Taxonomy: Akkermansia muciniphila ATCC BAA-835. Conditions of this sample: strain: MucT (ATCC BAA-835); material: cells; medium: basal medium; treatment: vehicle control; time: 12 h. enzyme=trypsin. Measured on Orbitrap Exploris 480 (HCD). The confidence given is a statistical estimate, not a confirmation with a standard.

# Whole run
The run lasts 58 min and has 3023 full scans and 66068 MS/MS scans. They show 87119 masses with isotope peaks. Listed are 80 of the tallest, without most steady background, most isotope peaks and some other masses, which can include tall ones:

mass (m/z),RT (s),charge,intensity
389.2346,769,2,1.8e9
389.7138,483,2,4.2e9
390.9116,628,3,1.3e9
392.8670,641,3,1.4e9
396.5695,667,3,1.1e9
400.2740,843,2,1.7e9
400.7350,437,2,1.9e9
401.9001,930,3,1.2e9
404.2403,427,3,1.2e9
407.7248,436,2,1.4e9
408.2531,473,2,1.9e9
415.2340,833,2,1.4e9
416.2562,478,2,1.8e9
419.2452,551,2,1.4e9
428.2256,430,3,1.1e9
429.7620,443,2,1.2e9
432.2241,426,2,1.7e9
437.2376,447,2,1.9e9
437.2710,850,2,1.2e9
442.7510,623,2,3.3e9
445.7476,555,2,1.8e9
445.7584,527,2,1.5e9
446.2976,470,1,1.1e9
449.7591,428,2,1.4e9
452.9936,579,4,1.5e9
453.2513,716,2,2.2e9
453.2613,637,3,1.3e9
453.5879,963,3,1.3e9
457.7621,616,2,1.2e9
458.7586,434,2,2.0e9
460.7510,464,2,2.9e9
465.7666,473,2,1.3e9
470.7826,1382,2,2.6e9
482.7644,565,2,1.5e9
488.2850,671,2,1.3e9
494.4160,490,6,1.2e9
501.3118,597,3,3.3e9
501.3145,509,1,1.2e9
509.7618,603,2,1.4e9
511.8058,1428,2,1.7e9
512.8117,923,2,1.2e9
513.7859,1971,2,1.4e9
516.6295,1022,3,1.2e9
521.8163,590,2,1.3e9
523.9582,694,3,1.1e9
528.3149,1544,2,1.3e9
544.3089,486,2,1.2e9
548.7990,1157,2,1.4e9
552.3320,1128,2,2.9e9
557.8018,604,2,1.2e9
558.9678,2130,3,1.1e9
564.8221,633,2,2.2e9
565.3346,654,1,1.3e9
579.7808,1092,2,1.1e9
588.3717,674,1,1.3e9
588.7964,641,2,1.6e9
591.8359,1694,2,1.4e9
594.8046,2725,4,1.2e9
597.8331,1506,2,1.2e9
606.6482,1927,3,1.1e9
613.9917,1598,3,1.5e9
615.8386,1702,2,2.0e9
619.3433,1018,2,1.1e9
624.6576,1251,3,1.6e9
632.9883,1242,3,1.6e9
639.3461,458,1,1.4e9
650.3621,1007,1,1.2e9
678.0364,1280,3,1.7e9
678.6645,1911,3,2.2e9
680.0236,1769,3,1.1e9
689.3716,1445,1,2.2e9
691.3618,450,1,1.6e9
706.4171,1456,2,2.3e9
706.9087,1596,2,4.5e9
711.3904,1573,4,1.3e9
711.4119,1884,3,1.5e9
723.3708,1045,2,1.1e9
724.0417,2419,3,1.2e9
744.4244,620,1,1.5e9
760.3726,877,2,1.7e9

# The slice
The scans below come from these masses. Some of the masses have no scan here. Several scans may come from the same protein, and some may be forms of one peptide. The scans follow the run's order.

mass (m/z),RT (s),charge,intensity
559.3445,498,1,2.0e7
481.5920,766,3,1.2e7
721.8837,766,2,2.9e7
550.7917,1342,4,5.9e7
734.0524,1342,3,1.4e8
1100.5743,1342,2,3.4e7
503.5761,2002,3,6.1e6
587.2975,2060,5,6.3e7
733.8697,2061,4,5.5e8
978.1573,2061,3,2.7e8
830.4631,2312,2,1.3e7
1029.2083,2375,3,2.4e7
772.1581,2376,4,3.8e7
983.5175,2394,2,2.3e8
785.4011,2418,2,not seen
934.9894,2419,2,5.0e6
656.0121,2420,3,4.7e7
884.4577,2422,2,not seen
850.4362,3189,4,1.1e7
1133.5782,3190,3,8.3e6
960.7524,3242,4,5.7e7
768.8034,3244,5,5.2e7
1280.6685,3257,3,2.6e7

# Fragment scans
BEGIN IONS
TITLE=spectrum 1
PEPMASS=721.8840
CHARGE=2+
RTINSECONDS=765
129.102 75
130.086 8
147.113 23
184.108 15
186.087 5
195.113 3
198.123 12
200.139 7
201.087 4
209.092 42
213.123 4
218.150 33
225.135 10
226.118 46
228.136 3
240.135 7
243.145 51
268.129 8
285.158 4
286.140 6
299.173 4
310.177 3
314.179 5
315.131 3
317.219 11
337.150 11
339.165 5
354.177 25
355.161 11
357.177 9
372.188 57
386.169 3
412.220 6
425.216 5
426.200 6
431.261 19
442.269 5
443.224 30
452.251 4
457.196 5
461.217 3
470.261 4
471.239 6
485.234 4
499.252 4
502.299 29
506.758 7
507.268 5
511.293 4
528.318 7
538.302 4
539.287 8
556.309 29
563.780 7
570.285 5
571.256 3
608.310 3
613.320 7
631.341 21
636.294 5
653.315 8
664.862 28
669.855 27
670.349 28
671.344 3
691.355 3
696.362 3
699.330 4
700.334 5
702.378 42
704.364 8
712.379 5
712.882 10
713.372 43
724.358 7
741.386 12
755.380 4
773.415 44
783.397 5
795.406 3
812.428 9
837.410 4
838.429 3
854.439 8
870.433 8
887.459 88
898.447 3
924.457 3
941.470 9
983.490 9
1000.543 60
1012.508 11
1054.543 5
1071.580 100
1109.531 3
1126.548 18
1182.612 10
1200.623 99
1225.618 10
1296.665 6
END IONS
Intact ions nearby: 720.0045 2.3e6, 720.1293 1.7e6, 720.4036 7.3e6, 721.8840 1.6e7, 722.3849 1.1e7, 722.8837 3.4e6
Best hit: NKEALNAAEANVAK
ID confidence: 99%
Other possibilities: none in contention
Protein: Thioredoxin domain (Amuc_0147, B2ULU7)
Peak assignments: 147.113 y1, 218.150 y2, 317.219 y3, 431.261 y4, 502.299 y5, 631.341 y6, 702.378 y7, 773.415 y8, 887.459 y9, 1000.543 y10, 1071.580 y11, 1200.623 y12, 664.862 y13²⁺, 243.145 b2, 372.188 b3, 443.224 b4, 556.309 b5, 670.349 b6, 741.386 b7, 812.428 b8, 941.470 b9, 471.239 b9²⁺, 1012.508 b10, 506.758 b10²⁺, 1126.548 b11, 563.780 b11²⁺, 1225.618 b12, 1296.665 b13, 129.102 y1-H2O, 130.086 y1-NH3, 200.139 y2-H2O, 870.433 y9-NH3, 1054.543 y11-NH3, 1182.612 y12-H2O, 225.135 b2-H2O, 226.118 b2-NH3, 354.177 b3-H2O, 355.161 b3-NH3, 425.216 b4-H2O, 426.200 b4-NH3, 538.302 b5-H2O, 539.287 b5-NH3, 724.358 b7-NH3, 795.406 b8-NH3, 1109.531 b11-NH3, 528.318 a5, 712.882 p-H2O²⁺, 713.372 p-NH3²⁺, 186.087 internal NA, 201.087 internal EA, 228.136 internal LN, 285.158 internal ANV, 299.173 internal ALN, 315.131 internal EAN, 386.169 internal NAAE, 442.269 internal KEAL

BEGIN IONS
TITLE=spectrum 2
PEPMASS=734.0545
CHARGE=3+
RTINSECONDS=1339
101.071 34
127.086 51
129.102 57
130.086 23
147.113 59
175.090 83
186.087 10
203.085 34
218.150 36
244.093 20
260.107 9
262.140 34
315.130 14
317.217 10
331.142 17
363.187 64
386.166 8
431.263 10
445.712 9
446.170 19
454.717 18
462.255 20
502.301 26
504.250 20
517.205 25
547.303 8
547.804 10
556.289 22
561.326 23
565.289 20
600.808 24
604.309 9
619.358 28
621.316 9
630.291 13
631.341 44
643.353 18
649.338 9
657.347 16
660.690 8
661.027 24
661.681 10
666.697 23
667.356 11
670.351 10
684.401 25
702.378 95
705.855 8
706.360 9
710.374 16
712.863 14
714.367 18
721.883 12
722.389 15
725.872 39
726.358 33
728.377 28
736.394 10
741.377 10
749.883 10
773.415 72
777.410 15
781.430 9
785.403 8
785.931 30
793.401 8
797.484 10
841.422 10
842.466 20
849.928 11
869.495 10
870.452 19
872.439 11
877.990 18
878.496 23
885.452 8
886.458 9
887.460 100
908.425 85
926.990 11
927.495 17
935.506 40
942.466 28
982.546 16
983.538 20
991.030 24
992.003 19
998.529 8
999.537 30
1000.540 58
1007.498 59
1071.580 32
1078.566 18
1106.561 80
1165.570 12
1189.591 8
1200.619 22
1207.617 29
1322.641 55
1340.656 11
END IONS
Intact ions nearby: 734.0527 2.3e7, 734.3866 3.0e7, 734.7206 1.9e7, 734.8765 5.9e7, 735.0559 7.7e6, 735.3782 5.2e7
Against scan 1, the neutral mass is about 757.39 Da heavier. The peaks in common include scan 1's y3, y4, y5, y6, y7, y8, y9 and y11. Shifted by that mass, divided by the ion's charge: that scan's b4 to 1200.619 (b11 here), b9²⁺ to 849.928 (b16²⁺ here), b10²⁺ to 885.452 (b17²⁺ here), b11²⁺ to 942.466 (b18²⁺ here).
Best hit: AMQDALKNKEALNAAEANVAK
ID confidence: 99%
Other possibilities: none in contention
Protein: Thioredoxin domain (Amuc_0147, B2ULU7)
Peak assignments: 147.113 y1, 218.150 y2, 317.217 y3, 431.263 y4, 502.301 y5, 631.341 y6, 702.378 y7, 773.415 y8, 887.460 y9, 1071.580 y11, 721.883 y14²⁺, 785.931 y15²⁺, 842.466 y16²⁺, 877.990 y17²⁺, 935.506 y18²⁺, 999.537 y19²⁺, 666.697 y19³⁺, 710.374 y20³⁺, 203.085 b2, 331.142 b3, 446.170 b4, 517.205 b5, 630.291 b6, 872.439 b8, 565.289 b10²⁺, 1200.619 b11, 600.808 b11²⁺, 657.347 b12²⁺, 714.367 b13²⁺, 749.883 b14²⁺, 785.403 b15²⁺, 849.928 b16²⁺, 885.452 b17²⁺, 942.466 b18²⁺, 992.003 b19²⁺, 129.102 y1-H2O, 130.086 y1-NH3, 777.410 y15-NH3²⁺, 926.990 y18-NH3²⁺, 991.030 y19-NH3²⁺, 556.289 b10-H2O²⁺, 705.855 b13-NH3²⁺, 741.377 b14-NH3²⁺, 841.422 b16-NH3²⁺, 175.090 a2, 728.377 p-NH3³⁺, 186.087 internal NA, 244.093 internal QD, 260.107 internal MQ, 315.130 internal QDA, 386.166 internal NAAE, 101.071 immonium Q, 706.360 b13-NH3²⁺+i, 722.389 y14²⁺+i, 878.496 y17²⁺+i, 927.495 y18-NH3²⁺+i
Probably co-isolated: RFPGYATDVVTDK/2 at m/z 734.88, with 262.140 y2, 363.187 y3, 462.255 y4, 561.326 y5, 621.316 b5, 793.401 b7, 908.425 b8, 1007.498 b9, 1106.561 b10, 1165.570 y11, 1207.617 b11, 1322.641 b12

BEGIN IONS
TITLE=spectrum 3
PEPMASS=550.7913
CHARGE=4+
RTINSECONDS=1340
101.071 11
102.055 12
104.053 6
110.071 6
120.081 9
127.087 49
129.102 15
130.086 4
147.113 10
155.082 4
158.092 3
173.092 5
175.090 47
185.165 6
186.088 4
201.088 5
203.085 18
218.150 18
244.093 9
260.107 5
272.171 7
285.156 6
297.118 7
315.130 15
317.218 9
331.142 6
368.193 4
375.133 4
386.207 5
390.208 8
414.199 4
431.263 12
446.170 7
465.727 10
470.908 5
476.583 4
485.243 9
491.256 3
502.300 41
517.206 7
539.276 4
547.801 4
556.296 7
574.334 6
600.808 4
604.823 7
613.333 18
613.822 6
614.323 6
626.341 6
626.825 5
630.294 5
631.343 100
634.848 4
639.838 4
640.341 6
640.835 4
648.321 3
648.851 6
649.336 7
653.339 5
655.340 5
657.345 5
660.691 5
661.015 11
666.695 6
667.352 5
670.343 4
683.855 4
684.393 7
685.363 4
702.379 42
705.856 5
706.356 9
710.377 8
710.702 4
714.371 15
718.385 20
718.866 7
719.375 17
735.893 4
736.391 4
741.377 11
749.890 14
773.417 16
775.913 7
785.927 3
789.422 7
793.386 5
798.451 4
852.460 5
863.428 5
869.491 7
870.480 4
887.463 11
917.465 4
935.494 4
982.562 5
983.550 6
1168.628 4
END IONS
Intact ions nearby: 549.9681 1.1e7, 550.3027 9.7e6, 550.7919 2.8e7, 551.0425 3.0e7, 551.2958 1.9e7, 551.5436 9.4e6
Same neutral mass as scan 2, at another charge and at about the same time. The peaks in common include scan 2's y5, y6, y7, y8, y9, y15²⁺, y19³⁺ and y20³⁺.
Best hit: AMQDALKNKEALNAAEANVAK
ID confidence: 99%
Other possibilities: none in contention
Protein: Thioredoxin domain (Amuc_0147, B2ULU7)
Peak assignments: 147.113 y1, 218.150 y2, 317.218 y3, 431.263 y4, 502.300 y5, 631.343 y6, 702.379 y7, 773.417 y8, 887.463 y9, 785.927 y15²⁺, 666.695 y19³⁺, 710.377 y20³⁺, 203.085 b2, 331.142 b3, 446.170 b4, 517.206 b5, 630.294 b6, 600.808 b11²⁺, 657.345 b12²⁺, 714.371 b13²⁺, 476.583 b13³⁺, 749.890 b14²⁺, 129.102 y1-H2O, 130.086 y1-NH3, 613.333 y6-H2O, 614.323 y6-NH3, 705.856 b13-NH3²⁺, 741.377 b14-NH3²⁺, 175.090 a2, 158.092 internal NA-CO, 173.092 internal EA-CO, 186.088 internal NA, 201.088 internal EA, 244.093 internal QD, 260.107 internal MQ, 285.156 internal ANV, 315.130 internal QDA, 375.133 internal MQD, 414.199 internal EANV, 101.071 immonium Q, 102.055 immonium E, 104.053 immonium M

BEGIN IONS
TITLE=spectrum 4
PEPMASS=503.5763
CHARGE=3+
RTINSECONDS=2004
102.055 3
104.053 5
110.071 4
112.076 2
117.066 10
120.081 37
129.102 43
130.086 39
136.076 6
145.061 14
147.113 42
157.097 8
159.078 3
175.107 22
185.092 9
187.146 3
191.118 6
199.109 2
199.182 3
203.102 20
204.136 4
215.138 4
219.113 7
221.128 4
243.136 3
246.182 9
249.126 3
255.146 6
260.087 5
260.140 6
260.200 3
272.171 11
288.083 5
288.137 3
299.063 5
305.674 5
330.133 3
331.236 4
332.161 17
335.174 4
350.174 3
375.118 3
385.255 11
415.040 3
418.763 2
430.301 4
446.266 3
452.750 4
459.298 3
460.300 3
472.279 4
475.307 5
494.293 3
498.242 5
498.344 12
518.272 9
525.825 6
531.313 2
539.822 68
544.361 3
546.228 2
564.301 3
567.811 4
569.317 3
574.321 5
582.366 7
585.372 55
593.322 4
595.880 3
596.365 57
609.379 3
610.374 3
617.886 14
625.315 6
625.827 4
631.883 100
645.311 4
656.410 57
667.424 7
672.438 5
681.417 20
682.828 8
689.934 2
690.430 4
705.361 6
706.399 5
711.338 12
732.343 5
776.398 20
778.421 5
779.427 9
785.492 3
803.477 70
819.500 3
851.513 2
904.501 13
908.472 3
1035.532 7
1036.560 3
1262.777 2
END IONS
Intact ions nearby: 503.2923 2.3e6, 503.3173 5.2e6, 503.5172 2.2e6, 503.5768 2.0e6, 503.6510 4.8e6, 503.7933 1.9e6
Best hit: SGDDVMKAMQDALK
ID confidence: 99%
Other possibilities: none in contention
Protein: Thioredoxin domain (Amuc_0147, B2ULU7)
Peak assignments: 147.113 y1, 260.200 y2, 331.236 y3, 446.266 y4, 574.321 y5, 705.361 y6, 776.398 y7, 904.501 y8, 452.750 y8²⁺, 1035.532 y9, 518.272 y9²⁺, 567.811 y10²⁺, 625.315 y11²⁺, 682.828 y12²⁺, 711.338 y13²⁺, 145.061 b2, 260.087 b3, 375.118 b4, 129.102 y1-H2O, 130.086 y1-NH3, 117.066 a2, 288.083 internal GDD, 330.133 internal DDV, 104.053 immonium M

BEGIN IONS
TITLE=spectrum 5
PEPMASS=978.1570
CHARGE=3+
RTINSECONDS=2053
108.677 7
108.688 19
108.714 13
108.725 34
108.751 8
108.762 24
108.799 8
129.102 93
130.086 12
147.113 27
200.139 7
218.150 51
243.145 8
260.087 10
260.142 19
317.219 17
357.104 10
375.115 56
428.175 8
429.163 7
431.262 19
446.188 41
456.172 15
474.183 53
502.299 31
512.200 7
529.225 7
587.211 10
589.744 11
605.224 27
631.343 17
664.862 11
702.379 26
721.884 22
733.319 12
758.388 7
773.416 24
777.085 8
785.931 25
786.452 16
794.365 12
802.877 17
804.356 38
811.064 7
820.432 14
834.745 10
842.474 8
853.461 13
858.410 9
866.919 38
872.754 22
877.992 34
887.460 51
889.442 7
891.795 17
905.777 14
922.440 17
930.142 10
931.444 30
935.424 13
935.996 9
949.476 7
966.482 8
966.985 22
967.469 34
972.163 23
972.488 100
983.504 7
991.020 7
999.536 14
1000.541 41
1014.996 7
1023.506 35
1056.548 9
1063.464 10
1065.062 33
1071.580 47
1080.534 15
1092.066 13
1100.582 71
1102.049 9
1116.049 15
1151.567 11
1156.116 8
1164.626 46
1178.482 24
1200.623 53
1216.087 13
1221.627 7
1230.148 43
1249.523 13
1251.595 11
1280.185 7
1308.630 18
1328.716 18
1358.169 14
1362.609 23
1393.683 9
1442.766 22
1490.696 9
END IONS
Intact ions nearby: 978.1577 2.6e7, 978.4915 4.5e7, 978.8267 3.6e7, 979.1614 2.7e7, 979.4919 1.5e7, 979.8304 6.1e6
Relative to scan 2, this peptide measures about 732.31 Da heavier. Recurring here: that scan's y8, y9, y11, y14²⁺, y15²⁺, y16²⁺, y17²⁺ and y19²⁺. Shifted by that mass, divided by the ion's charge: scan 2's b3 to 1063.464 (b10 here), b4 to 1178.482 (b11 here), b5 to 1249.523 (b12 here), b6 to 1362.609 (b13 here), b10²⁺ to 931.444 (b17²⁺ here).
Best hit: SGDDVMKAMQDALKNKEALNAAEANVAK
ID confidence: 99%
Other possibilities: none in contention
Protein: Thioredoxin domain (Amuc_0147, B2ULU7)
Peak assignments: 147.113 y1, 218.150 y2, 317.219 y3, 431.262 y4, 502.299 y5, 631.343 y6, 702.379 y7, 773.416 y8, 887.460 y9, 1000.541 y10, 1071.580 y11, 1200.623 y12, 1328.716 y13, 664.862 y13²⁺, 1442.766 y14, 721.884 y14²⁺, 785.931 y15²⁺, 842.474 y16²⁺, 877.992 y17²⁺, 999.536 y19²⁺, 1065.062 y20²⁺, 1100.582 y21²⁺, 1164.626 y22²⁺, 1230.148 y23²⁺, 891.795 y25³⁺, 930.142 y26³⁺, 260.087 b3, 375.115 b4, 474.183 b5, 605.224 b6, 733.319 b7, 804.356 b8, 1063.464 b10, 1178.482 b11, 589.744 b11²⁺, 1249.523 b12, 1362.609 b13, 1490.696 b14, 802.877 b15²⁺, 866.919 b16²⁺, 931.444 b17²⁺, 1023.506 b19²⁺, 1080.534 b20²⁺, 1116.049 b21²⁺, 1151.567 b22²⁺, 1216.087 b23²⁺, 1251.595 b24²⁺, 1308.630 b25²⁺, 1358.169 b26²⁺, 1393.683 b27²⁺, 129.102 y1-H2O, 130.086 y1-NH3, 200.139 y2-H2O, 991.020 y19-NH3²⁺, 1056.548 y20-NH3²⁺, 1092.066 y21-NH3²⁺, 1156.116 y22-NH3²⁺, 1221.627 y23-NH3²⁺, 357.104 b4-H2O, 456.172 b5-H2O, 587.211 b6-H2O, 794.365 b15-NH3²⁺, 858.410 b16-NH3²⁺, 922.440 b17-H2O²⁺, 1014.996 b19-NH3²⁺, 446.188 a5, 972.163 p-H2O³⁺, 972.488 p-NH3³⁺, 243.145 internal KN, 260.142 internal MK

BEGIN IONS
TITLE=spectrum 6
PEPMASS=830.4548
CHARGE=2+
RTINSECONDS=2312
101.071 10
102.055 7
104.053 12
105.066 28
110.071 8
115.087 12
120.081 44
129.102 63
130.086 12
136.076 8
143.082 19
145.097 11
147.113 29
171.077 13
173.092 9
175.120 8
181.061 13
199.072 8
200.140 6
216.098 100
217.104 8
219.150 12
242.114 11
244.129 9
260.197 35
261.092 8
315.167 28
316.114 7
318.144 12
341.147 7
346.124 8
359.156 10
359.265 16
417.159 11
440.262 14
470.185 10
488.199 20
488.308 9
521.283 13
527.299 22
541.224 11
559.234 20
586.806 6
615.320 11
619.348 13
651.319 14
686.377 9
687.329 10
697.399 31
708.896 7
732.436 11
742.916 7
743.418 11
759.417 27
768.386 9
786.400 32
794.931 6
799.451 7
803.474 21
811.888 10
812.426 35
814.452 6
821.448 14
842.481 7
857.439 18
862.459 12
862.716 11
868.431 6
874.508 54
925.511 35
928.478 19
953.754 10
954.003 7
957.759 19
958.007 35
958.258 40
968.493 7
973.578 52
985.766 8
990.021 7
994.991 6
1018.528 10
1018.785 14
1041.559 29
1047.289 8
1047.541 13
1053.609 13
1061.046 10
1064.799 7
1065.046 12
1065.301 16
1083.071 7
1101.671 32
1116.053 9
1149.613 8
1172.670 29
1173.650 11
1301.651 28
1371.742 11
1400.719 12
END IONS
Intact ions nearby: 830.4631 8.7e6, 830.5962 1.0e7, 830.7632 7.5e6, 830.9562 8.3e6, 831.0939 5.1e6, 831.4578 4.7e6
Best hit: AATDEAKVAALMEVLK
ID confidence: 99%
Other possibilities: none in contention
Protein: Thioredoxin domain (Amuc_0147, B2ULU7)
Peak assignments: 147.113 y1, 260.197 y2, 359.265 y3, 488.308 y4, 619.348 y5, 732.436 y6, 803.474 y7, 874.508 y8, 973.578 y9, 1101.671 y10, 708.896 y13²⁺, 759.417 y14²⁺, 794.931 y15²⁺, 143.082 b2, 244.129 b3, 359.156 b4, 488.199 b5, 559.234 b6, 687.329 b7, 786.400 b8, 857.439 b9, 928.478 b10, 1041.559 b11, 521.283 b11²⁺, 586.806 b12²⁺, 1301.651 b13, 651.319 b13²⁺, 1400.719 b14, 129.102 y1-H2O, 130.086 y1-NH3, 341.147 b4-H2O, 470.185 b5-H2O, 541.224 b6-H2O, 768.386 b8-H2O, 115.087 a2, 821.448 p-H2O²⁺, 316.114 internal DEA, 346.124 internal TDE, 417.159 internal ATDE, 102.055 immonium E, 104.053 immonium M

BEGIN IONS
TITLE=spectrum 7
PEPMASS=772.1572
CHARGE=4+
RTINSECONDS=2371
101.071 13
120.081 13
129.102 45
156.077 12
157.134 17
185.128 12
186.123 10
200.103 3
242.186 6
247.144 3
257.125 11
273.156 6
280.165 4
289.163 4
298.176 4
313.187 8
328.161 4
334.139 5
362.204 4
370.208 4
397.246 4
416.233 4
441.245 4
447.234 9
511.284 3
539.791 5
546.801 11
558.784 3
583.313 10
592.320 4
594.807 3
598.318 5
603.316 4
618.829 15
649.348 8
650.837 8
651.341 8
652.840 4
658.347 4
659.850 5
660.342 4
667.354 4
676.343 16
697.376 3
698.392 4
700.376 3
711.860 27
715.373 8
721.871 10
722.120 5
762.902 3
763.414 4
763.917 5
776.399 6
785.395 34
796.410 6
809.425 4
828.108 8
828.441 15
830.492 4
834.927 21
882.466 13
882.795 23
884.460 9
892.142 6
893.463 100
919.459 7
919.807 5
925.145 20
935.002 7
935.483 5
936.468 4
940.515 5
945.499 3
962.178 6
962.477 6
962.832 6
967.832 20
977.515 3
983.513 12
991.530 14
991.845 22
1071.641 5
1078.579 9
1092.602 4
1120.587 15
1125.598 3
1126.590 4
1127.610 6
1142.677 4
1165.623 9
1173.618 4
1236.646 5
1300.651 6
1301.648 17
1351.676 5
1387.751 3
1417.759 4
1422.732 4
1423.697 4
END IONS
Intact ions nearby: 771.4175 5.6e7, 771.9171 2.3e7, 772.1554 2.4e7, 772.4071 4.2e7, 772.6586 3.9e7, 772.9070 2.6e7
Best hit: LAQQYGVRGFPTVVFADASGKPFGGFVGGR
ID confidence: 99%
Other possibilities: none in contention
Protein: Thioredoxin domain (Amuc_0147, B2ULU7)
Peak assignments: 289.163 y3, 592.320 y6, 649.348 y7, 796.410 y8, 893.463 y9, 447.234 y9²⁺, 511.284 y10²⁺, 1078.579 y11, 539.791 y11²⁺, 1165.623 y12, 583.313 y12²⁺, 1236.646 y13, 618.829 y13²⁺, 1351.676 y14, 676.343 y14²⁺, 711.860 y15²⁺, 785.395 y16²⁺, 834.927 y17²⁺, 884.460 y18²⁺, 983.513 y20²⁺, 828.108 y25³⁺, 882.466 y26³⁺, 925.145 y27³⁺, 967.832 y28³⁺, 185.128 b2, 313.187 b3, 441.245 b4, 1120.587 b10, 659.850 b12²⁺, 1417.759 b13, 650.837 b12-H2O²⁺, 651.341 b12-NH3²⁺, 700.376 b13-H2O²⁺, 157.134 a2, 1092.602 a10, 186.123 internal GK, 200.103 internal AQ, 247.144 internal VF, 257.125 internal QQ, 273.156 internal SGK, 280.165 internal PTV-H2O, 298.176 internal PTV, 328.161 internal AQQ, 334.139 internal FAD, 370.208 internal SGKP, 397.246 internal PTVV, 101.071 immonium Q, 120.081 immonium F, 828.441 y25³⁺+i, 882.795 y26³⁺+i

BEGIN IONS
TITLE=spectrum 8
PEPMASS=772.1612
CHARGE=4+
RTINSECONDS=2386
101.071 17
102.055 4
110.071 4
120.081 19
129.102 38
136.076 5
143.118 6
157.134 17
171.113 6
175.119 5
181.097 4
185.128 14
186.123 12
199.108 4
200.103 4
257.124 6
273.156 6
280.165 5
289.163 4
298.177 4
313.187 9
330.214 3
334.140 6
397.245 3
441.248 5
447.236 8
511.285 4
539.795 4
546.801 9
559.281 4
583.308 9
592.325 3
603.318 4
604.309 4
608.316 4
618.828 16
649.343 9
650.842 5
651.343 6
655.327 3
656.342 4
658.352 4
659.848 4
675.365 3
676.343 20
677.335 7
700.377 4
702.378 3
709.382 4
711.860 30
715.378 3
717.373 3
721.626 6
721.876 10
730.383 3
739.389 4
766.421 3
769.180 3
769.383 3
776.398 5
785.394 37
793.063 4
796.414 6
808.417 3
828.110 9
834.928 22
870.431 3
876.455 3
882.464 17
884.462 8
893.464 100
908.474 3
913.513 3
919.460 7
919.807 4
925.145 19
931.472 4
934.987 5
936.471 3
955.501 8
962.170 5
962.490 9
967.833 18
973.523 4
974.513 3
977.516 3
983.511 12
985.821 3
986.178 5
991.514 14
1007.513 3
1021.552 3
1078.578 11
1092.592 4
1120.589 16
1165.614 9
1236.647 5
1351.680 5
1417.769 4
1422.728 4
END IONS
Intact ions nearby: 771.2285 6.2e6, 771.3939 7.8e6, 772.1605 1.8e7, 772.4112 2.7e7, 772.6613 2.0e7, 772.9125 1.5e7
The same precursor as scan 7 and at about the same time. Recurring here: that scan's y16²⁺, y17²⁺, y18²⁺, y20²⁺, y25³⁺, y26³⁺, y27³⁺ and y28³⁺.
Best hit: LAQQYGVRGFPTVVFADASGKPFGGFVGGR
ID confidence: 99%
Other possibilities: none in contention
Protein: Thioredoxin domain (Amuc_0147, B2ULU7)
Peak assignments: 175.119 y1, 289.163 y3, 592.325 y6, 649.343 y7, 796.414 y8, 893.464 y9, 447.236 y9²⁺, 1021.552 y10, 511.285 y10²⁺, 1078.578 y11, 539.795 y11²⁺, 1165.614 y12, 583.308 y12²⁺, 1236.647 y13, 618.828 y13²⁺, 1351.680 y14, 676.343 y14²⁺, 1422.728 y15, 711.860 y15²⁺, 785.394 y16²⁺, 834.928 y17²⁺, 884.462 y18²⁺, 934.987 y19²⁺, 983.511 y20²⁺, 828.110 y25³⁺, 882.464 y26³⁺, 925.145 y27³⁺, 967.833 y28³⁺, 991.514 y29³⁺, 185.128 b2, 313.187 b3, 441.248 b4, 604.309 b5, 973.523 b9, 1120.589 b10, 659.848 b12²⁺, 1417.769 b13, 709.382 b13²⁺, 776.398 y16-H2O²⁺, 974.513 y20-H2O²⁺, 955.501 b9-H2O, 650.842 b12-H2O²⁺, 651.343 b12-NH3²⁺, 700.377 b13-H2O²⁺, 157.134 a2, 1092.592 a10, 171.113 internal PT-CO, 181.097 internal PT-H2O, 186.123 internal GK, 199.108 internal PT, 200.103 internal AQ, 257.124 internal QQ, 273.156 internal SGK, 280.165 internal PTV-H2O, 298.177 internal PTV, 334.140 internal FAD, 397.245 internal PTVV, 101.071 immonium Q, 120.081 immonium F, 136.076 immonium Y

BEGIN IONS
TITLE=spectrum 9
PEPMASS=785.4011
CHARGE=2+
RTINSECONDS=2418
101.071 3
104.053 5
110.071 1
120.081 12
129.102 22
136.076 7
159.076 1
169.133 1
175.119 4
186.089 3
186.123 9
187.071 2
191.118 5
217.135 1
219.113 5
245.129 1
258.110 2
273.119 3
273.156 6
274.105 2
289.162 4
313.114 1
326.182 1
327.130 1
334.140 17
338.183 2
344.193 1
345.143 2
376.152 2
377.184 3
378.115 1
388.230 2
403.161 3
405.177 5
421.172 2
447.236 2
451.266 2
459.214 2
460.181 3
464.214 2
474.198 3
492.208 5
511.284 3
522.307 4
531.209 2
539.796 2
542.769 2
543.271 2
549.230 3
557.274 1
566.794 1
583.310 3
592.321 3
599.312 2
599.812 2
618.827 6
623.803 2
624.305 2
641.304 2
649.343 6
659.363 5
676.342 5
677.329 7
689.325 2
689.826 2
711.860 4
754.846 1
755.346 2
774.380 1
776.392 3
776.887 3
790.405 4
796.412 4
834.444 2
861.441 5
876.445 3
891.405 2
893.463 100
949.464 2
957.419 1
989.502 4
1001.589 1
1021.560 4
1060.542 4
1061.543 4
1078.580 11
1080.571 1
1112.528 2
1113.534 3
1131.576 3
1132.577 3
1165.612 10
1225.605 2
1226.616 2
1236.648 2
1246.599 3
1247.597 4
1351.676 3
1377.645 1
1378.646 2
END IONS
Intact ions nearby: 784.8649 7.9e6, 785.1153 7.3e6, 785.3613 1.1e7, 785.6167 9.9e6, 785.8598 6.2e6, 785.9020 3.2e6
Relative to scan 7, this peptide measures about 1515.81 Da lighter. Shared peaks include that scan's y11²⁺, y12, y12²⁺, y13, y13²⁺, y14, y14²⁺ and y15²⁺.
Best hit: FADASGKPFGGFVGGR
ID confidence: 90%
Other possibilities: none in contention
Protein: Thioredoxin domain (Amuc_0147, B2ULU7)
Peak assignments: 175.119 y1, 289.162 y3, 388.230 y4, 592.321 y6, 649.343 y7, 796.412 y8, 893.463 y9, 447.236 y9²⁺, 1021.560 y10, 511.284 y10²⁺, 1078.580 y11, 539.796 y11²⁺, 1165.612 y12, 583.310 y12²⁺, 1236.648 y13, 618.827 y13²⁺, 1351.676 y14, 676.342 y14²⁺, 711.860 y15²⁺, 219.113 b2, 334.140 b3, 405.177 b4, 492.208 b5, 549.230 b6, 677.329 b7, 774.380 b8, 876.445 y9-NH3, 474.198 b5-H2O, 1378.646 b15-NH3, 689.826 b15-NH3²⁺, 191.118 a2, 377.184 a4, 464.214 a5, 776.392 p-H2O²⁺, 776.887 p-NH3²⁺, 159.076 internal AS, 186.123 internal GK, 187.071 internal AD, 217.135 internal PF-CO, 245.129 internal PF, 258.110 internal ADA, 273.156 internal SGK, 274.105 internal DAS, 344.193 internal ASGK, 345.143 internal ADAS, 120.081 immonium F

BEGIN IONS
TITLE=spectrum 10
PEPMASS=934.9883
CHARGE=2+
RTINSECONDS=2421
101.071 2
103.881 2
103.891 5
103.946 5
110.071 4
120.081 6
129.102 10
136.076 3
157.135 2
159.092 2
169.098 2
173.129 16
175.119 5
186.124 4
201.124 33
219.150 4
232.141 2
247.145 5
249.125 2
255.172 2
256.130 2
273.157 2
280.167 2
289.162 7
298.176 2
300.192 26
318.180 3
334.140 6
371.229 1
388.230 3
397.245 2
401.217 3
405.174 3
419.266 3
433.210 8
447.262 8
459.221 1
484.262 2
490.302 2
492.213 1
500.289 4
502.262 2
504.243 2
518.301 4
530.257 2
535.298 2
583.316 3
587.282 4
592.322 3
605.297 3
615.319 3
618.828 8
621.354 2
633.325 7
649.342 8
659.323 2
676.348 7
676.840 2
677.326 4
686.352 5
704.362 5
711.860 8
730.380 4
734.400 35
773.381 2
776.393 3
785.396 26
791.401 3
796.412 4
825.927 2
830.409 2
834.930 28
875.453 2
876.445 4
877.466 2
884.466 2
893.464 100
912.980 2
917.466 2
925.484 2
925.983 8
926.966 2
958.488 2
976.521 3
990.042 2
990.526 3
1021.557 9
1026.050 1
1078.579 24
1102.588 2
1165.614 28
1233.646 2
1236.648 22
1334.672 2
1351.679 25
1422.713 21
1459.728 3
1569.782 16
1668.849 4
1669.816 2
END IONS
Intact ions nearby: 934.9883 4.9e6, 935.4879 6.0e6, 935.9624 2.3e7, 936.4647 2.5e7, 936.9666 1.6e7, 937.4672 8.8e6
Relative to scan 9, this peptide measures about 299.17 Da heavier. Shared peaks include that scan's y10, y11, y12, y13, y13²⁺, y14, y14²⁺ and y15²⁺. Shifted by that mass: scan 9's b3 to 633.325 (b6 here), b4 to 704.362 (b7 here), b5 to 791.401 (b8 here).
Best hit: TVVFADASGKPFGGFVGGR
ID confidence: 99%
Other possibilities: none in contention
Protein: Thioredoxin domain (Amuc_0147, B2ULU7)
Peak assignments: 175.119 y1, 232.141 y2, 289.162 y3, 388.230 y4, 535.298 y5, 592.322 y6, 649.342 y7, 796.412 y8, 893.464 y9, 1021.557 y10, 1078.579 y11, 1165.614 y12, 1236.648 y13, 618.828 y13²⁺, 1351.679 y14, 676.348 y14²⁺, 1422.713 y15, 711.860 y15²⁺, 1569.782 y16, 785.396 y16²⁺, 1668.849 y17, 834.930 y17²⁺, 884.466 y18²⁺, 201.124 b2, 300.192 b3, 447.262 b4, 518.301 b5, 633.325 b6, 704.362 b7, 791.401 b8, 1334.672 b14, 876.445 y9-NH3, 776.393 y16-H2O²⁺, 825.927 y17-H2O²⁺, 875.453 y18-H2O²⁺, 500.289 b5-H2O, 615.319 b6-H2O, 686.352 b7-H2O, 773.381 b8-H2O, 830.409 b9-H2O, 659.323 b14-NH3²⁺, 173.129 a2, 419.266 a4, 490.302 a5, 925.983 p-H2O²⁺, 186.124 internal GK, 219.150 internal VF-CO, 247.145 internal VF, 273.157 internal SGK, 318.180 internal VFA, 334.140 internal FAD, 405.174 internal FADA, 433.210 internal VFAD, 120.081 immonium F

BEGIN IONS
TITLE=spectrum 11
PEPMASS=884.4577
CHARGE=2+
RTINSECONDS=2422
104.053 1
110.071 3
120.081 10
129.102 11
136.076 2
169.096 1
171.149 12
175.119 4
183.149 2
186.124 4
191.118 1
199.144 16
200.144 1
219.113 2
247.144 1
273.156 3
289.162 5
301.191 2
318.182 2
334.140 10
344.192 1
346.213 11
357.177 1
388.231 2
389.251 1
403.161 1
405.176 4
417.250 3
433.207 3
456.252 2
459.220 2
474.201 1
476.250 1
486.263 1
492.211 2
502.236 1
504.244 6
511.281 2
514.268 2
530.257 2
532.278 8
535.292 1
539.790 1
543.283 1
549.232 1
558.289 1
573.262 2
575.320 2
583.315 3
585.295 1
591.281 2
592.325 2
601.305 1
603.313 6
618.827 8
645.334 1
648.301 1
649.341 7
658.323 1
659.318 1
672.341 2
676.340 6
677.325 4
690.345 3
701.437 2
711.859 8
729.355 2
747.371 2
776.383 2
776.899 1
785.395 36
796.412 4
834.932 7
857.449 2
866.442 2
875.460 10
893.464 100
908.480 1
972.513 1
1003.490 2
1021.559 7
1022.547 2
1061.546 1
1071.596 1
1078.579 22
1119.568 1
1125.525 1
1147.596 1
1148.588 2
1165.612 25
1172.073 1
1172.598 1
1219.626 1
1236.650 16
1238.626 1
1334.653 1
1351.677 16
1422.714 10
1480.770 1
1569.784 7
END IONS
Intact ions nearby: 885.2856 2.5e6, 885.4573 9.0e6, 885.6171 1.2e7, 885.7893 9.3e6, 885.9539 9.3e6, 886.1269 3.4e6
Against scan 10, the neutral mass is about 101.06 Da lighter. Shared peaks include scan 10's y13²⁺, y14, y14²⁺, y15, y15²⁺, y16, y16²⁺ and y17²⁺. Shifted by that mass: that scan's b5 to 417.250 (b4 here), b7 to 603.313 (b6 here), b8 to 690.345 (b7 here).
Best hit: VVFADASGKPFGGFVGGR
ID confidence: 90%
Other possibilities: none in contention
Protein: Thioredoxin domain (Amuc_0147, B2ULU7)
Peak assignments: 175.119 y1, 289.162 y3, 388.231 y4, 535.292 y5, 592.325 y6, 649.341 y7, 796.412 y8, 893.464 y9, 1021.559 y10, 511.281 y10²⁺, 1078.579 y11, 539.790 y11²⁺, 1165.612 y12, 583.315 y12²⁺, 1236.650 y13, 618.827 y13²⁺, 1351.677 y14, 676.340 y14²⁺, 1422.714 y15, 711.859 y15²⁺, 1569.784 y16, 785.395 y16²⁺, 834.932 y17²⁺, 199.144 b2, 346.213 b3, 417.250 b4, 532.278 b5, 603.313 b6, 690.345 b7, 747.371 b8, 875.460 b9, 972.513 b10, 1061.546 y11-NH3, 1147.596 y12-H2O, 1148.588 y12-NH3, 1219.626 y13-NH3, 1334.653 y14-NH3, 776.383 y16-H2O²⁺, 514.268 b5-H2O, 672.341 b7-H2O, 729.355 b8-H2O, 857.449 b9-H2O, 171.149 a2, 575.320 a6, 186.124 internal GK, 191.118 internal FA-CO, 219.113 internal FA, 247.144 internal VF, 273.156 internal SGK, 318.182 internal VFA, 334.140 internal FAD, 344.192 internal ASGK, 405.176 internal FADA, 433.207 internal VFAD, 120.081 immonium F

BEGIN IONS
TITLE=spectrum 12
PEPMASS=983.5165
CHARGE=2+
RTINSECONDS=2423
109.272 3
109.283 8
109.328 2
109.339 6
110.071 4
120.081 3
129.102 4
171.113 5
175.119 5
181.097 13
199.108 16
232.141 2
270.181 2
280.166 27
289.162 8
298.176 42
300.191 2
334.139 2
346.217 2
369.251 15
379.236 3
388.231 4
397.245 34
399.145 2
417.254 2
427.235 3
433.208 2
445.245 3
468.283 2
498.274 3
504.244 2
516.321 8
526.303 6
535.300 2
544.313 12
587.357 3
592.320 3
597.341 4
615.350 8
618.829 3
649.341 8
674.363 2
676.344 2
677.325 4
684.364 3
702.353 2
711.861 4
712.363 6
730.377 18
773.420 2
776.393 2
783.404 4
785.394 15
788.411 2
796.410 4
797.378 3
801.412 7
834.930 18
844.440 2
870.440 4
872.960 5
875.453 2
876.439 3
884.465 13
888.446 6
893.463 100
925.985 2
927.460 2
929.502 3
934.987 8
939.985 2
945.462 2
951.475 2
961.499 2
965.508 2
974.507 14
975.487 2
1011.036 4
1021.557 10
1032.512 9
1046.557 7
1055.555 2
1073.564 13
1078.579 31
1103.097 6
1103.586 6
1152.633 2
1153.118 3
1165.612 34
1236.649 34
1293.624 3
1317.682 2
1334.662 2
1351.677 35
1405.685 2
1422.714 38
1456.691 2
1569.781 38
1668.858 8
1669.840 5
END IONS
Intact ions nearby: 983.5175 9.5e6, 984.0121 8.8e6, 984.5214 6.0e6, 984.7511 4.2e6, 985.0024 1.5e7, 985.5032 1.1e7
Against scan 10, this peptide measures about 97.06 Da heavier. Shared peaks include that scan's y14²⁺, y15, y15²⁺, y16, y16²⁺, y17, y17²⁺ and y18²⁺. Shifted by that mass: that scan's b2 to 298.176 (b3 here), b3 to 397.245 (b4 here), b4 to 544.313 (b5 here), b5 to 615.350 (b6 here), b6 to 730.377 (b7 here).
Best hit: PTVVFADASGKPFGGFVGGR
ID confidence: 99%
Other possibilities: none in contention
Protein: Thioredoxin domain (Amuc_0147, B2ULU7)
Peak assignments: 175.119 y1, 232.141 y2, 289.162 y3, 388.231 y4, 535.300 y5, 592.320 y6, 649.341 y7, 796.410 y8, 893.463 y9, 1021.557 y10, 1078.579 y11, 1165.612 y12, 1236.649 y13, 618.829 y13²⁺, 1351.677 y14, 676.344 y14²⁺, 1422.714 y15, 711.861 y15²⁺, 1569.781 y16, 785.394 y16²⁺, 1668.858 y17, 834.930 y17²⁺, 884.465 y18²⁺, 934.987 y19²⁺, 199.108 b2, 298.176 b3, 397.245 b4, 544.313 b5, 615.350 b6, 730.377 b7, 801.412 b8, 888.446 b9, 945.462 b10, 1073.564 b11, 1317.682 b13, 876.439 y9-NH3, 1405.685 y15-NH3, 776.393 y16-H2O²⁺, 875.453 y18-H2O²⁺, 925.985 y19-H2O²⁺, 181.097 b2-H2O, 280.166 b3-H2O, 379.236 b4-H2O, 526.303 b5-H2O, 597.341 b6-H2O, 712.363 b7-H2O, 783.404 b8-H2O, 870.440 b9-H2O, 927.460 b10-H2O, 1055.555 b11-H2O, 171.113 a2, 270.181 a3, 369.251 a4, 516.321 a5, 587.357 a6, 773.420 a8, 974.507 p-H2O²⁺, 300.191 internal TVV, 334.139 internal FAD, 433.208 internal VFAD, 120.081 immonium F

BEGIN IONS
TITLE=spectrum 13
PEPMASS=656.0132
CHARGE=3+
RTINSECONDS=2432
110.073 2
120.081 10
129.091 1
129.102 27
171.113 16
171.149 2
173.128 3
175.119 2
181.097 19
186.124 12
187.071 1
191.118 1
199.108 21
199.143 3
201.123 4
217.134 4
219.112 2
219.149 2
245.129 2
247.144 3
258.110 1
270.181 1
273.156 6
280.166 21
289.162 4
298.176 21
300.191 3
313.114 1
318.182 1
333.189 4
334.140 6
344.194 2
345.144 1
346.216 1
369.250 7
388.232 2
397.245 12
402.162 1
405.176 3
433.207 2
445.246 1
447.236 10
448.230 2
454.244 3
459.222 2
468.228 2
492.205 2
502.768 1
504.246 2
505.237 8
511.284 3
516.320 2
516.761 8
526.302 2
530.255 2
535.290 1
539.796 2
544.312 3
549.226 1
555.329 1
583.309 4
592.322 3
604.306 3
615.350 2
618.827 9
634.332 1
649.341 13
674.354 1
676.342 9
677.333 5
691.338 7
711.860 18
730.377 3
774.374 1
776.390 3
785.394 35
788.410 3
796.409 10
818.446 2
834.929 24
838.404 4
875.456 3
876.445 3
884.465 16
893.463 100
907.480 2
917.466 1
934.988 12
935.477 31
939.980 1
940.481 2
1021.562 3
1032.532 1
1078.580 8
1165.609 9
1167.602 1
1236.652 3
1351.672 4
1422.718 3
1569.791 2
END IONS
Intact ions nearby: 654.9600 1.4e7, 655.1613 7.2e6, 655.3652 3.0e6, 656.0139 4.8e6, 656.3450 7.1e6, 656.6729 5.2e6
The same neutral mass as scan 12, at another charge and at about the same time. Recurring here: scan 12's y14²⁺, y15, y15²⁺, y16, y16²⁺, y17²⁺, y18²⁺ and y19²⁺.
Best hit: PTVVFADASGKPFGGFVGGR
ID confidence: 99%
Other possibilities: none in contention
Protein: Thioredoxin domain (Amuc_0147, B2ULU7)
Peak assignments: 175.119 y1, 289.162 y3, 388.232 y4, 592.322 y6, 649.341 y7, 796.409 y8, 893.463 y9, 447.236 y9²⁺, 1021.562 y10, 511.284 y10²⁺, 1078.580 y11, 539.796 y11²⁺, 1165.609 y12, 583.309 y12²⁺, 1236.652 y13, 618.827 y13²⁺, 1351.672 y14, 676.342 y14²⁺, 1422.718 y15, 711.860 y15²⁺, 1569.791 y16, 785.394 y16²⁺, 834.929 y17²⁺, 884.465 y18²⁺, 934.988 y19²⁺, 199.108 b2, 298.176 b3, 397.245 b4, 544.312 b5, 615.350 b6, 730.377 b7, 876.445 y9-NH3, 502.768 y10-NH3²⁺, 776.390 y16-H2O²⁺, 875.456 y18-H2O²⁺, 181.097 b2-H2O, 280.166 b3-H2O, 526.302 b5-H2O, 171.113 a2, 270.181 a3, 369.250 a4, 516.320 a5, 171.149 internal VV-CO, 173.128 internal TV-CO, 186.124 internal GK, 187.071 internal AD, 191.118 internal FA-CO, 199.143 internal VV, 201.123 internal TV, 217.134 internal PF-CO, 219.112 internal FA, 219.149 internal VF-CO, 245.129 internal PF, 247.144 internal VF, 258.110 internal ADA, 273.156 internal SGK, 300.191 internal TVV, 318.182 internal VFA, 334.140 internal FAD, 344.194 internal ASGK, 405.176 internal FADA, 433.207 internal VFAD, 120.081 immonium F

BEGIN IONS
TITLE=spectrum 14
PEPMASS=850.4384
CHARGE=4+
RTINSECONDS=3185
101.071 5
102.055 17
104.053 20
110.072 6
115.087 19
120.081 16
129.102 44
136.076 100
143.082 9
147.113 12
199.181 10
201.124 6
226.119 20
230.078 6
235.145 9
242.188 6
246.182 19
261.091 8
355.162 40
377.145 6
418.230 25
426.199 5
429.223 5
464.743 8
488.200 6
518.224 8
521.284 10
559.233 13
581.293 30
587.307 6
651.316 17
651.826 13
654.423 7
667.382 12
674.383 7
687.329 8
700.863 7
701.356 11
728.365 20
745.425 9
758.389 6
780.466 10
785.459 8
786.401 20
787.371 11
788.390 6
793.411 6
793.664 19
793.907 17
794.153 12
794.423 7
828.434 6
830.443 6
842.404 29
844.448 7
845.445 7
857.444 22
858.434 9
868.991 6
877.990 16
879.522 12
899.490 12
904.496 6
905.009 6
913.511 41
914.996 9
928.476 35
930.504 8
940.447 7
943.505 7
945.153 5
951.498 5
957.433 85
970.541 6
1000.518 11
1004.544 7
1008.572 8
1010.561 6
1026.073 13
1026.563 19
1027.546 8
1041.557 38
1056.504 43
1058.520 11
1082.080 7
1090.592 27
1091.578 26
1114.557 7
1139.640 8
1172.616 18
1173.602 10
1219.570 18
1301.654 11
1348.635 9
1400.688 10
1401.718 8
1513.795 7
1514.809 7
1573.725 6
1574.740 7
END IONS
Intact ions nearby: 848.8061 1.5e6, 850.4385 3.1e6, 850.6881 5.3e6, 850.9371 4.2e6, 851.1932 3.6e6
Against scan 6, the neutral mass is about 1738.83 Da heavier. Recurring here: that scan's b8, b9, b10, b11, b11²⁺, b13, b13²⁺ and y1.
Best hit: AATDEAKVAALMEVLKLAPQEYVDNFYGDVK
ID confidence: 99%
Other possibilities: none in contention
Protein: Thioredoxin domain (Amuc_0147, B2ULU7)
Peak assignments: 147.113 y1, 246.182 y2, 418.230 y4, 581.293 y5, 728.365 y6, 842.404 y7, 957.433 y8, 1056.504 y9, 1219.570 y10, 1573.725 y13, 787.371 y13²⁺, 143.082 b2, 488.200 b5, 559.233 b6, 687.329 b7, 786.401 b8, 857.444 b9, 429.223 b9²⁺, 928.476 b10, 464.743 b10²⁺, 1041.557 b11, 521.284 b11²⁺, 1172.616 b12, 1301.654 b13, 651.316 b13²⁺, 700.863 b14²⁺, 1513.795 b15, 877.990 b17²⁺, 913.511 b18²⁺, 1026.073 b20²⁺, 1090.592 b21²⁺, 129.102 y1-H2O, 226.119 b3-H2O, 868.991 b17-H2O²⁺, 904.496 b18-H2O²⁺, 905.009 b18-NH3²⁺, 1082.080 b21-NH3²⁺, 115.087 a2, 230.078 internal DN, 242.188 internal LK, 261.091 internal ME, 355.162 internal PQE, 377.145 internal DNF, 426.199 internal APQE, 518.224 internal PQEY, 101.071 immonium Q, 102.055 immonium E, 104.053 immonium M, 120.081 immonium F, 136.076 immonium Y, 1514.809 b15+i, 1574.740 y13+i

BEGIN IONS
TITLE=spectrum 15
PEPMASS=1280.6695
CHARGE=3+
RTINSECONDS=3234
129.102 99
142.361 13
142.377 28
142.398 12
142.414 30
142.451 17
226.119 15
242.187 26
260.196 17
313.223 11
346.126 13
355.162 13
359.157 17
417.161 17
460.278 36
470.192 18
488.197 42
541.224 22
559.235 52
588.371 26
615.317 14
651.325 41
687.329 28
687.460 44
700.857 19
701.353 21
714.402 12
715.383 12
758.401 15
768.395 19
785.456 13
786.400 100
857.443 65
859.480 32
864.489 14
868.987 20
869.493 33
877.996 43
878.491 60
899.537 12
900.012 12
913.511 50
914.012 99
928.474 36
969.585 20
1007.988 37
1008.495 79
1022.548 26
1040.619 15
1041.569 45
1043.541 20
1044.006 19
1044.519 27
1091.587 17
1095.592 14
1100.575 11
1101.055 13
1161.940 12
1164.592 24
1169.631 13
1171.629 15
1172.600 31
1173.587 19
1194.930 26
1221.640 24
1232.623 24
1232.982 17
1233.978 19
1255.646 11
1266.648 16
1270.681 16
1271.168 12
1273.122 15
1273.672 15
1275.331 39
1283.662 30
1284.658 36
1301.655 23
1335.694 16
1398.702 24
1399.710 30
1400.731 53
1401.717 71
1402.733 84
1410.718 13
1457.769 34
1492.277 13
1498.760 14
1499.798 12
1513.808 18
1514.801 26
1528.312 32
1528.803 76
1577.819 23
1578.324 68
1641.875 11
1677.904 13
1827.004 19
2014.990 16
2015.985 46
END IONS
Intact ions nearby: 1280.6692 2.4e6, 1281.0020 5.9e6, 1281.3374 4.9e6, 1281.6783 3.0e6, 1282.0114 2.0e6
Against scan 14, the neutral mass is about 441.26 Da heavier. Recurring here: that scan's b11, b12, b13, b13²⁺, b14²⁺, b15, b17²⁺ and b18²⁺. Moved by the same mass: that scan's y1 to 588.371 (y5 here), y4 to 859.480 (y8 here), y5 to 1022.548 (y9 here), y6 to 1169.631 (y10 here), y7 to 1283.662 (y11 here).
Best hit: AATDEAKVAALMEVLKLAPQEYVDNFYGDVKAEIK
ID confidence: 99%
Other possibilities: none in contention
Protein: Thioredoxin domain (Amuc_0147, B2ULU7)
Peak assignments: 260.196 y2, 460.278 y4, 588.371 y5, 859.480 y8, 1022.548 y9, 1169.631 y10, 1283.662 y11, 1398.702 y12, 2014.990 y17, 1007.988 y17²⁺, 1492.277 y26²⁺, 359.157 b4, 488.197 b5, 559.235 b6, 687.329 b7, 786.400 b8, 857.443 b9, 928.474 b10, 1041.569 b11, 1172.600 b12, 1301.655 b13, 651.325 b13²⁺, 1400.731 b14, 700.857 b14²⁺, 1513.808 b15, 1641.875 b16, 877.996 b17²⁺, 913.511 b18²⁺, 1221.640 b23²⁺, 129.102 y1-H2O, 242.187 y2-H2O, 1266.648 y11-NH3, 226.119 b3-H2O, 470.192 b5-H2O, 541.224 b6-H2O, 768.395 b8-H2O, 868.987 b17-H2O²⁺, 869.493 b17-NH3²⁺, 758.401 a8, 313.223 internal KLA, 346.126 internal TDE, 355.162 internal PQE, 417.161 internal ATDE, 701.353 b14²⁺+i, 878.491 b17²⁺+i, 914.012 b18²⁺+i, 1008.495 y17²⁺+i, 1284.658 y11+i, 1399.710 y12+i, 1514.801 b15+i

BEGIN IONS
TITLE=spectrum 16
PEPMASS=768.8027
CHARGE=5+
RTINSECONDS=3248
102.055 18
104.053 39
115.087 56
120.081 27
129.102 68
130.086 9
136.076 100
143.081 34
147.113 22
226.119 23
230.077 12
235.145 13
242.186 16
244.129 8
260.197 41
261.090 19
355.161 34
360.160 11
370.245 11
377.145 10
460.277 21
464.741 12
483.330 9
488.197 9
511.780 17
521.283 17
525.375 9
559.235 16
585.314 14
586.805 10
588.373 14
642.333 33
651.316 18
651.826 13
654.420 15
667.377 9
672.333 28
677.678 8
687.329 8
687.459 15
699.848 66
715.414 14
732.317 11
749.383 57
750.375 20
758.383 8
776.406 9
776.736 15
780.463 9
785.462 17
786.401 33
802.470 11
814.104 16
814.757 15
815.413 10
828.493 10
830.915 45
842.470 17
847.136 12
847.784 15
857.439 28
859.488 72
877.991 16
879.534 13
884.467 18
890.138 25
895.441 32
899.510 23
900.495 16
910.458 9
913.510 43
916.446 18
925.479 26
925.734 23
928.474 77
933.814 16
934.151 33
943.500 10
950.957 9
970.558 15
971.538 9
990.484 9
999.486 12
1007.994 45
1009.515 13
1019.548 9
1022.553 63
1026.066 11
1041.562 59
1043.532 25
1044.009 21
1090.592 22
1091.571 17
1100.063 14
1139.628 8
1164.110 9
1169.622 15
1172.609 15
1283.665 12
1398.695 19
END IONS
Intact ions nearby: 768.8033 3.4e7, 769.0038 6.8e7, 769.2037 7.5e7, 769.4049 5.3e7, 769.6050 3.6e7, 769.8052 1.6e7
Same neutral mass as scan 15, at another charge and at about the same time. Recurring here: scan 15's y4, y5, y8, y9, y10, y11, y12 and y17²⁺.
Best hit: AATDEAKVAALMEVLKLAPQEYVDNFYGDVKAEIK
ID confidence: 99%
Other possibilities: none in contention
Protein: Thioredoxin domain (Amuc_0147, B2ULU7)
Peak assignments: 147.113 y1, 260.197 y2, 460.277 y4, 588.373 y5, 802.470 y7, 859.488 y8, 1022.553 y9, 511.780 y9²⁺, 1169.622 y10, 585.314 y10²⁺, 1283.665 y11, 642.333 y11²⁺, 1398.695 y12, 699.848 y12²⁺, 749.383 y13²⁺, 830.915 y14²⁺, 895.441 y15²⁺, 1007.994 y17²⁺, 672.333 y17³⁺, 1100.063 y19²⁺, 1164.110 y20²⁺, 776.406 y20³⁺, 814.104 y21³⁺, 890.138 y23³⁺, 933.814 y24³⁺, 143.081 b2, 244.129 b3, 488.197 b5, 559.235 b6, 687.329 b7, 786.401 b8, 857.439 b9, 928.474 b10, 464.741 b10²⁺, 1041.562 b11, 521.283 b11²⁺, 1172.609 b12, 586.805 b12²⁺, 651.316 b13²⁺, 877.991 b17²⁺, 913.510 b18²⁺, 1026.066 b20²⁺, 1090.592 b21²⁺, 129.102 y1-H2O, 130.086 y1-NH3, 242.186 y2-H2O, 842.470 y8-NH3, 950.957 y16-NH3²⁺, 999.486 y17-NH3²⁺, 226.119 b3-H2O, 910.458 b10-H2O, 115.087 a2, 230.077 internal DN, 261.090 internal ME, 355.161 internal PQE, 360.160 internal MEV, 370.245 internal AKVA, 377.145 internal DNF, 732.317 internal PQEYVD, 102.055 immonium E, 104.053 immonium M, 120.081 immonium F, 136.076 immonium Y, 776.736 y20³⁺+i, 934.151 y24³⁺+i

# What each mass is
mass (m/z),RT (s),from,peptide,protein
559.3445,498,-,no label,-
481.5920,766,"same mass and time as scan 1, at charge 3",NKEALNAAEANVAK,Thioredoxin domain (B2ULU7)
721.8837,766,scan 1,NKEALNAAEANVAK,Thioredoxin domain (B2ULU7)
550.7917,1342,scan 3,AMQDALKNKEALNAAEANVAK,Thioredoxin domain (B2ULU7)
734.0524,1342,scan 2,AMQDALKNKEALNAAEANVAK,Thioredoxin domain (B2ULU7)
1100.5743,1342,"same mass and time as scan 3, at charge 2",AMQDALKNKEALNAAEANVAK,Thioredoxin domain (B2ULU7)
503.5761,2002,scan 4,SGDDVMKAMQDALK,Thioredoxin domain (B2ULU7)
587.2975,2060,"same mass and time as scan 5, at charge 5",SGDDVMKAMQDALKNKEALNAAEANVAK,Thioredoxin domain (B2ULU7)
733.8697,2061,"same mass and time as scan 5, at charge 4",SGDDVMKAMQDALKNKEALNAAEANVAK,Thioredoxin domain (B2ULU7)
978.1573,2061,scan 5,SGDDVMKAMQDALKNKEALNAAEANVAK,Thioredoxin domain (B2ULU7)
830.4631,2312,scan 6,AATDEAKVAALMEVLK,Thioredoxin domain (B2ULU7)
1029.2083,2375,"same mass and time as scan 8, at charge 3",LAQQYGVRGFPTVVFADASGKPFGGFVGGR,Thioredoxin domain (B2ULU7)
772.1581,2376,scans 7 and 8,LAQQYGVRGFPTVVFADASGKPFGGFVGGR,Thioredoxin domain (B2ULU7)
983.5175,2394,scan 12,PTVVFADASGKPFGGFVGGR,Thioredoxin domain (B2ULU7)
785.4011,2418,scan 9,FADASGKPFGGFVGGR,Thioredoxin domain (B2ULU7)
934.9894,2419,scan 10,TVVFADASGKPFGGFVGGR,Thioredoxin domain (B2ULU7)
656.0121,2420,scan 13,PTVVFADASGKPFGGFVGGR,Thioredoxin domain (B2ULU7)
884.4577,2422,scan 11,VVFADASGKPFGGFVGGR,Thioredoxin domain (B2ULU7)
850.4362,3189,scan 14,AATDEAKVAALMEVLKLAPQEYVDNFYGDVK,Thioredoxin domain (B2ULU7)
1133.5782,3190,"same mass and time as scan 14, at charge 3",AATDEAKVAALMEVLKLAPQEYVDNFYGDVK,Thioredoxin domain (B2ULU7)
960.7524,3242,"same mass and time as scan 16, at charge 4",AATDEAKVAALMEVLKLAPQEYVDNFYGDVKAEIK,Thioredoxin domain (B2ULU7)
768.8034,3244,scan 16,AATDEAKVAALMEVLKLAPQEYVDNFYGDVKAEIK,Thioredoxin domain (B2ULU7)
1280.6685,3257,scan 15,AATDEAKVAALMEVLKLAPQEYVDNFYGDVKAEIK,Thioredoxin domain (B2ULU7)

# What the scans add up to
- Scans 1, 2, 3, 4, 5, 6, 7, 8, 9, 10, 11, 12, 13, 14, 15 and 16: 12 peptides of Thioredoxin domain (Amuc_0147, B2ULU7). These scans cover residues 99-191 of its 321 residues.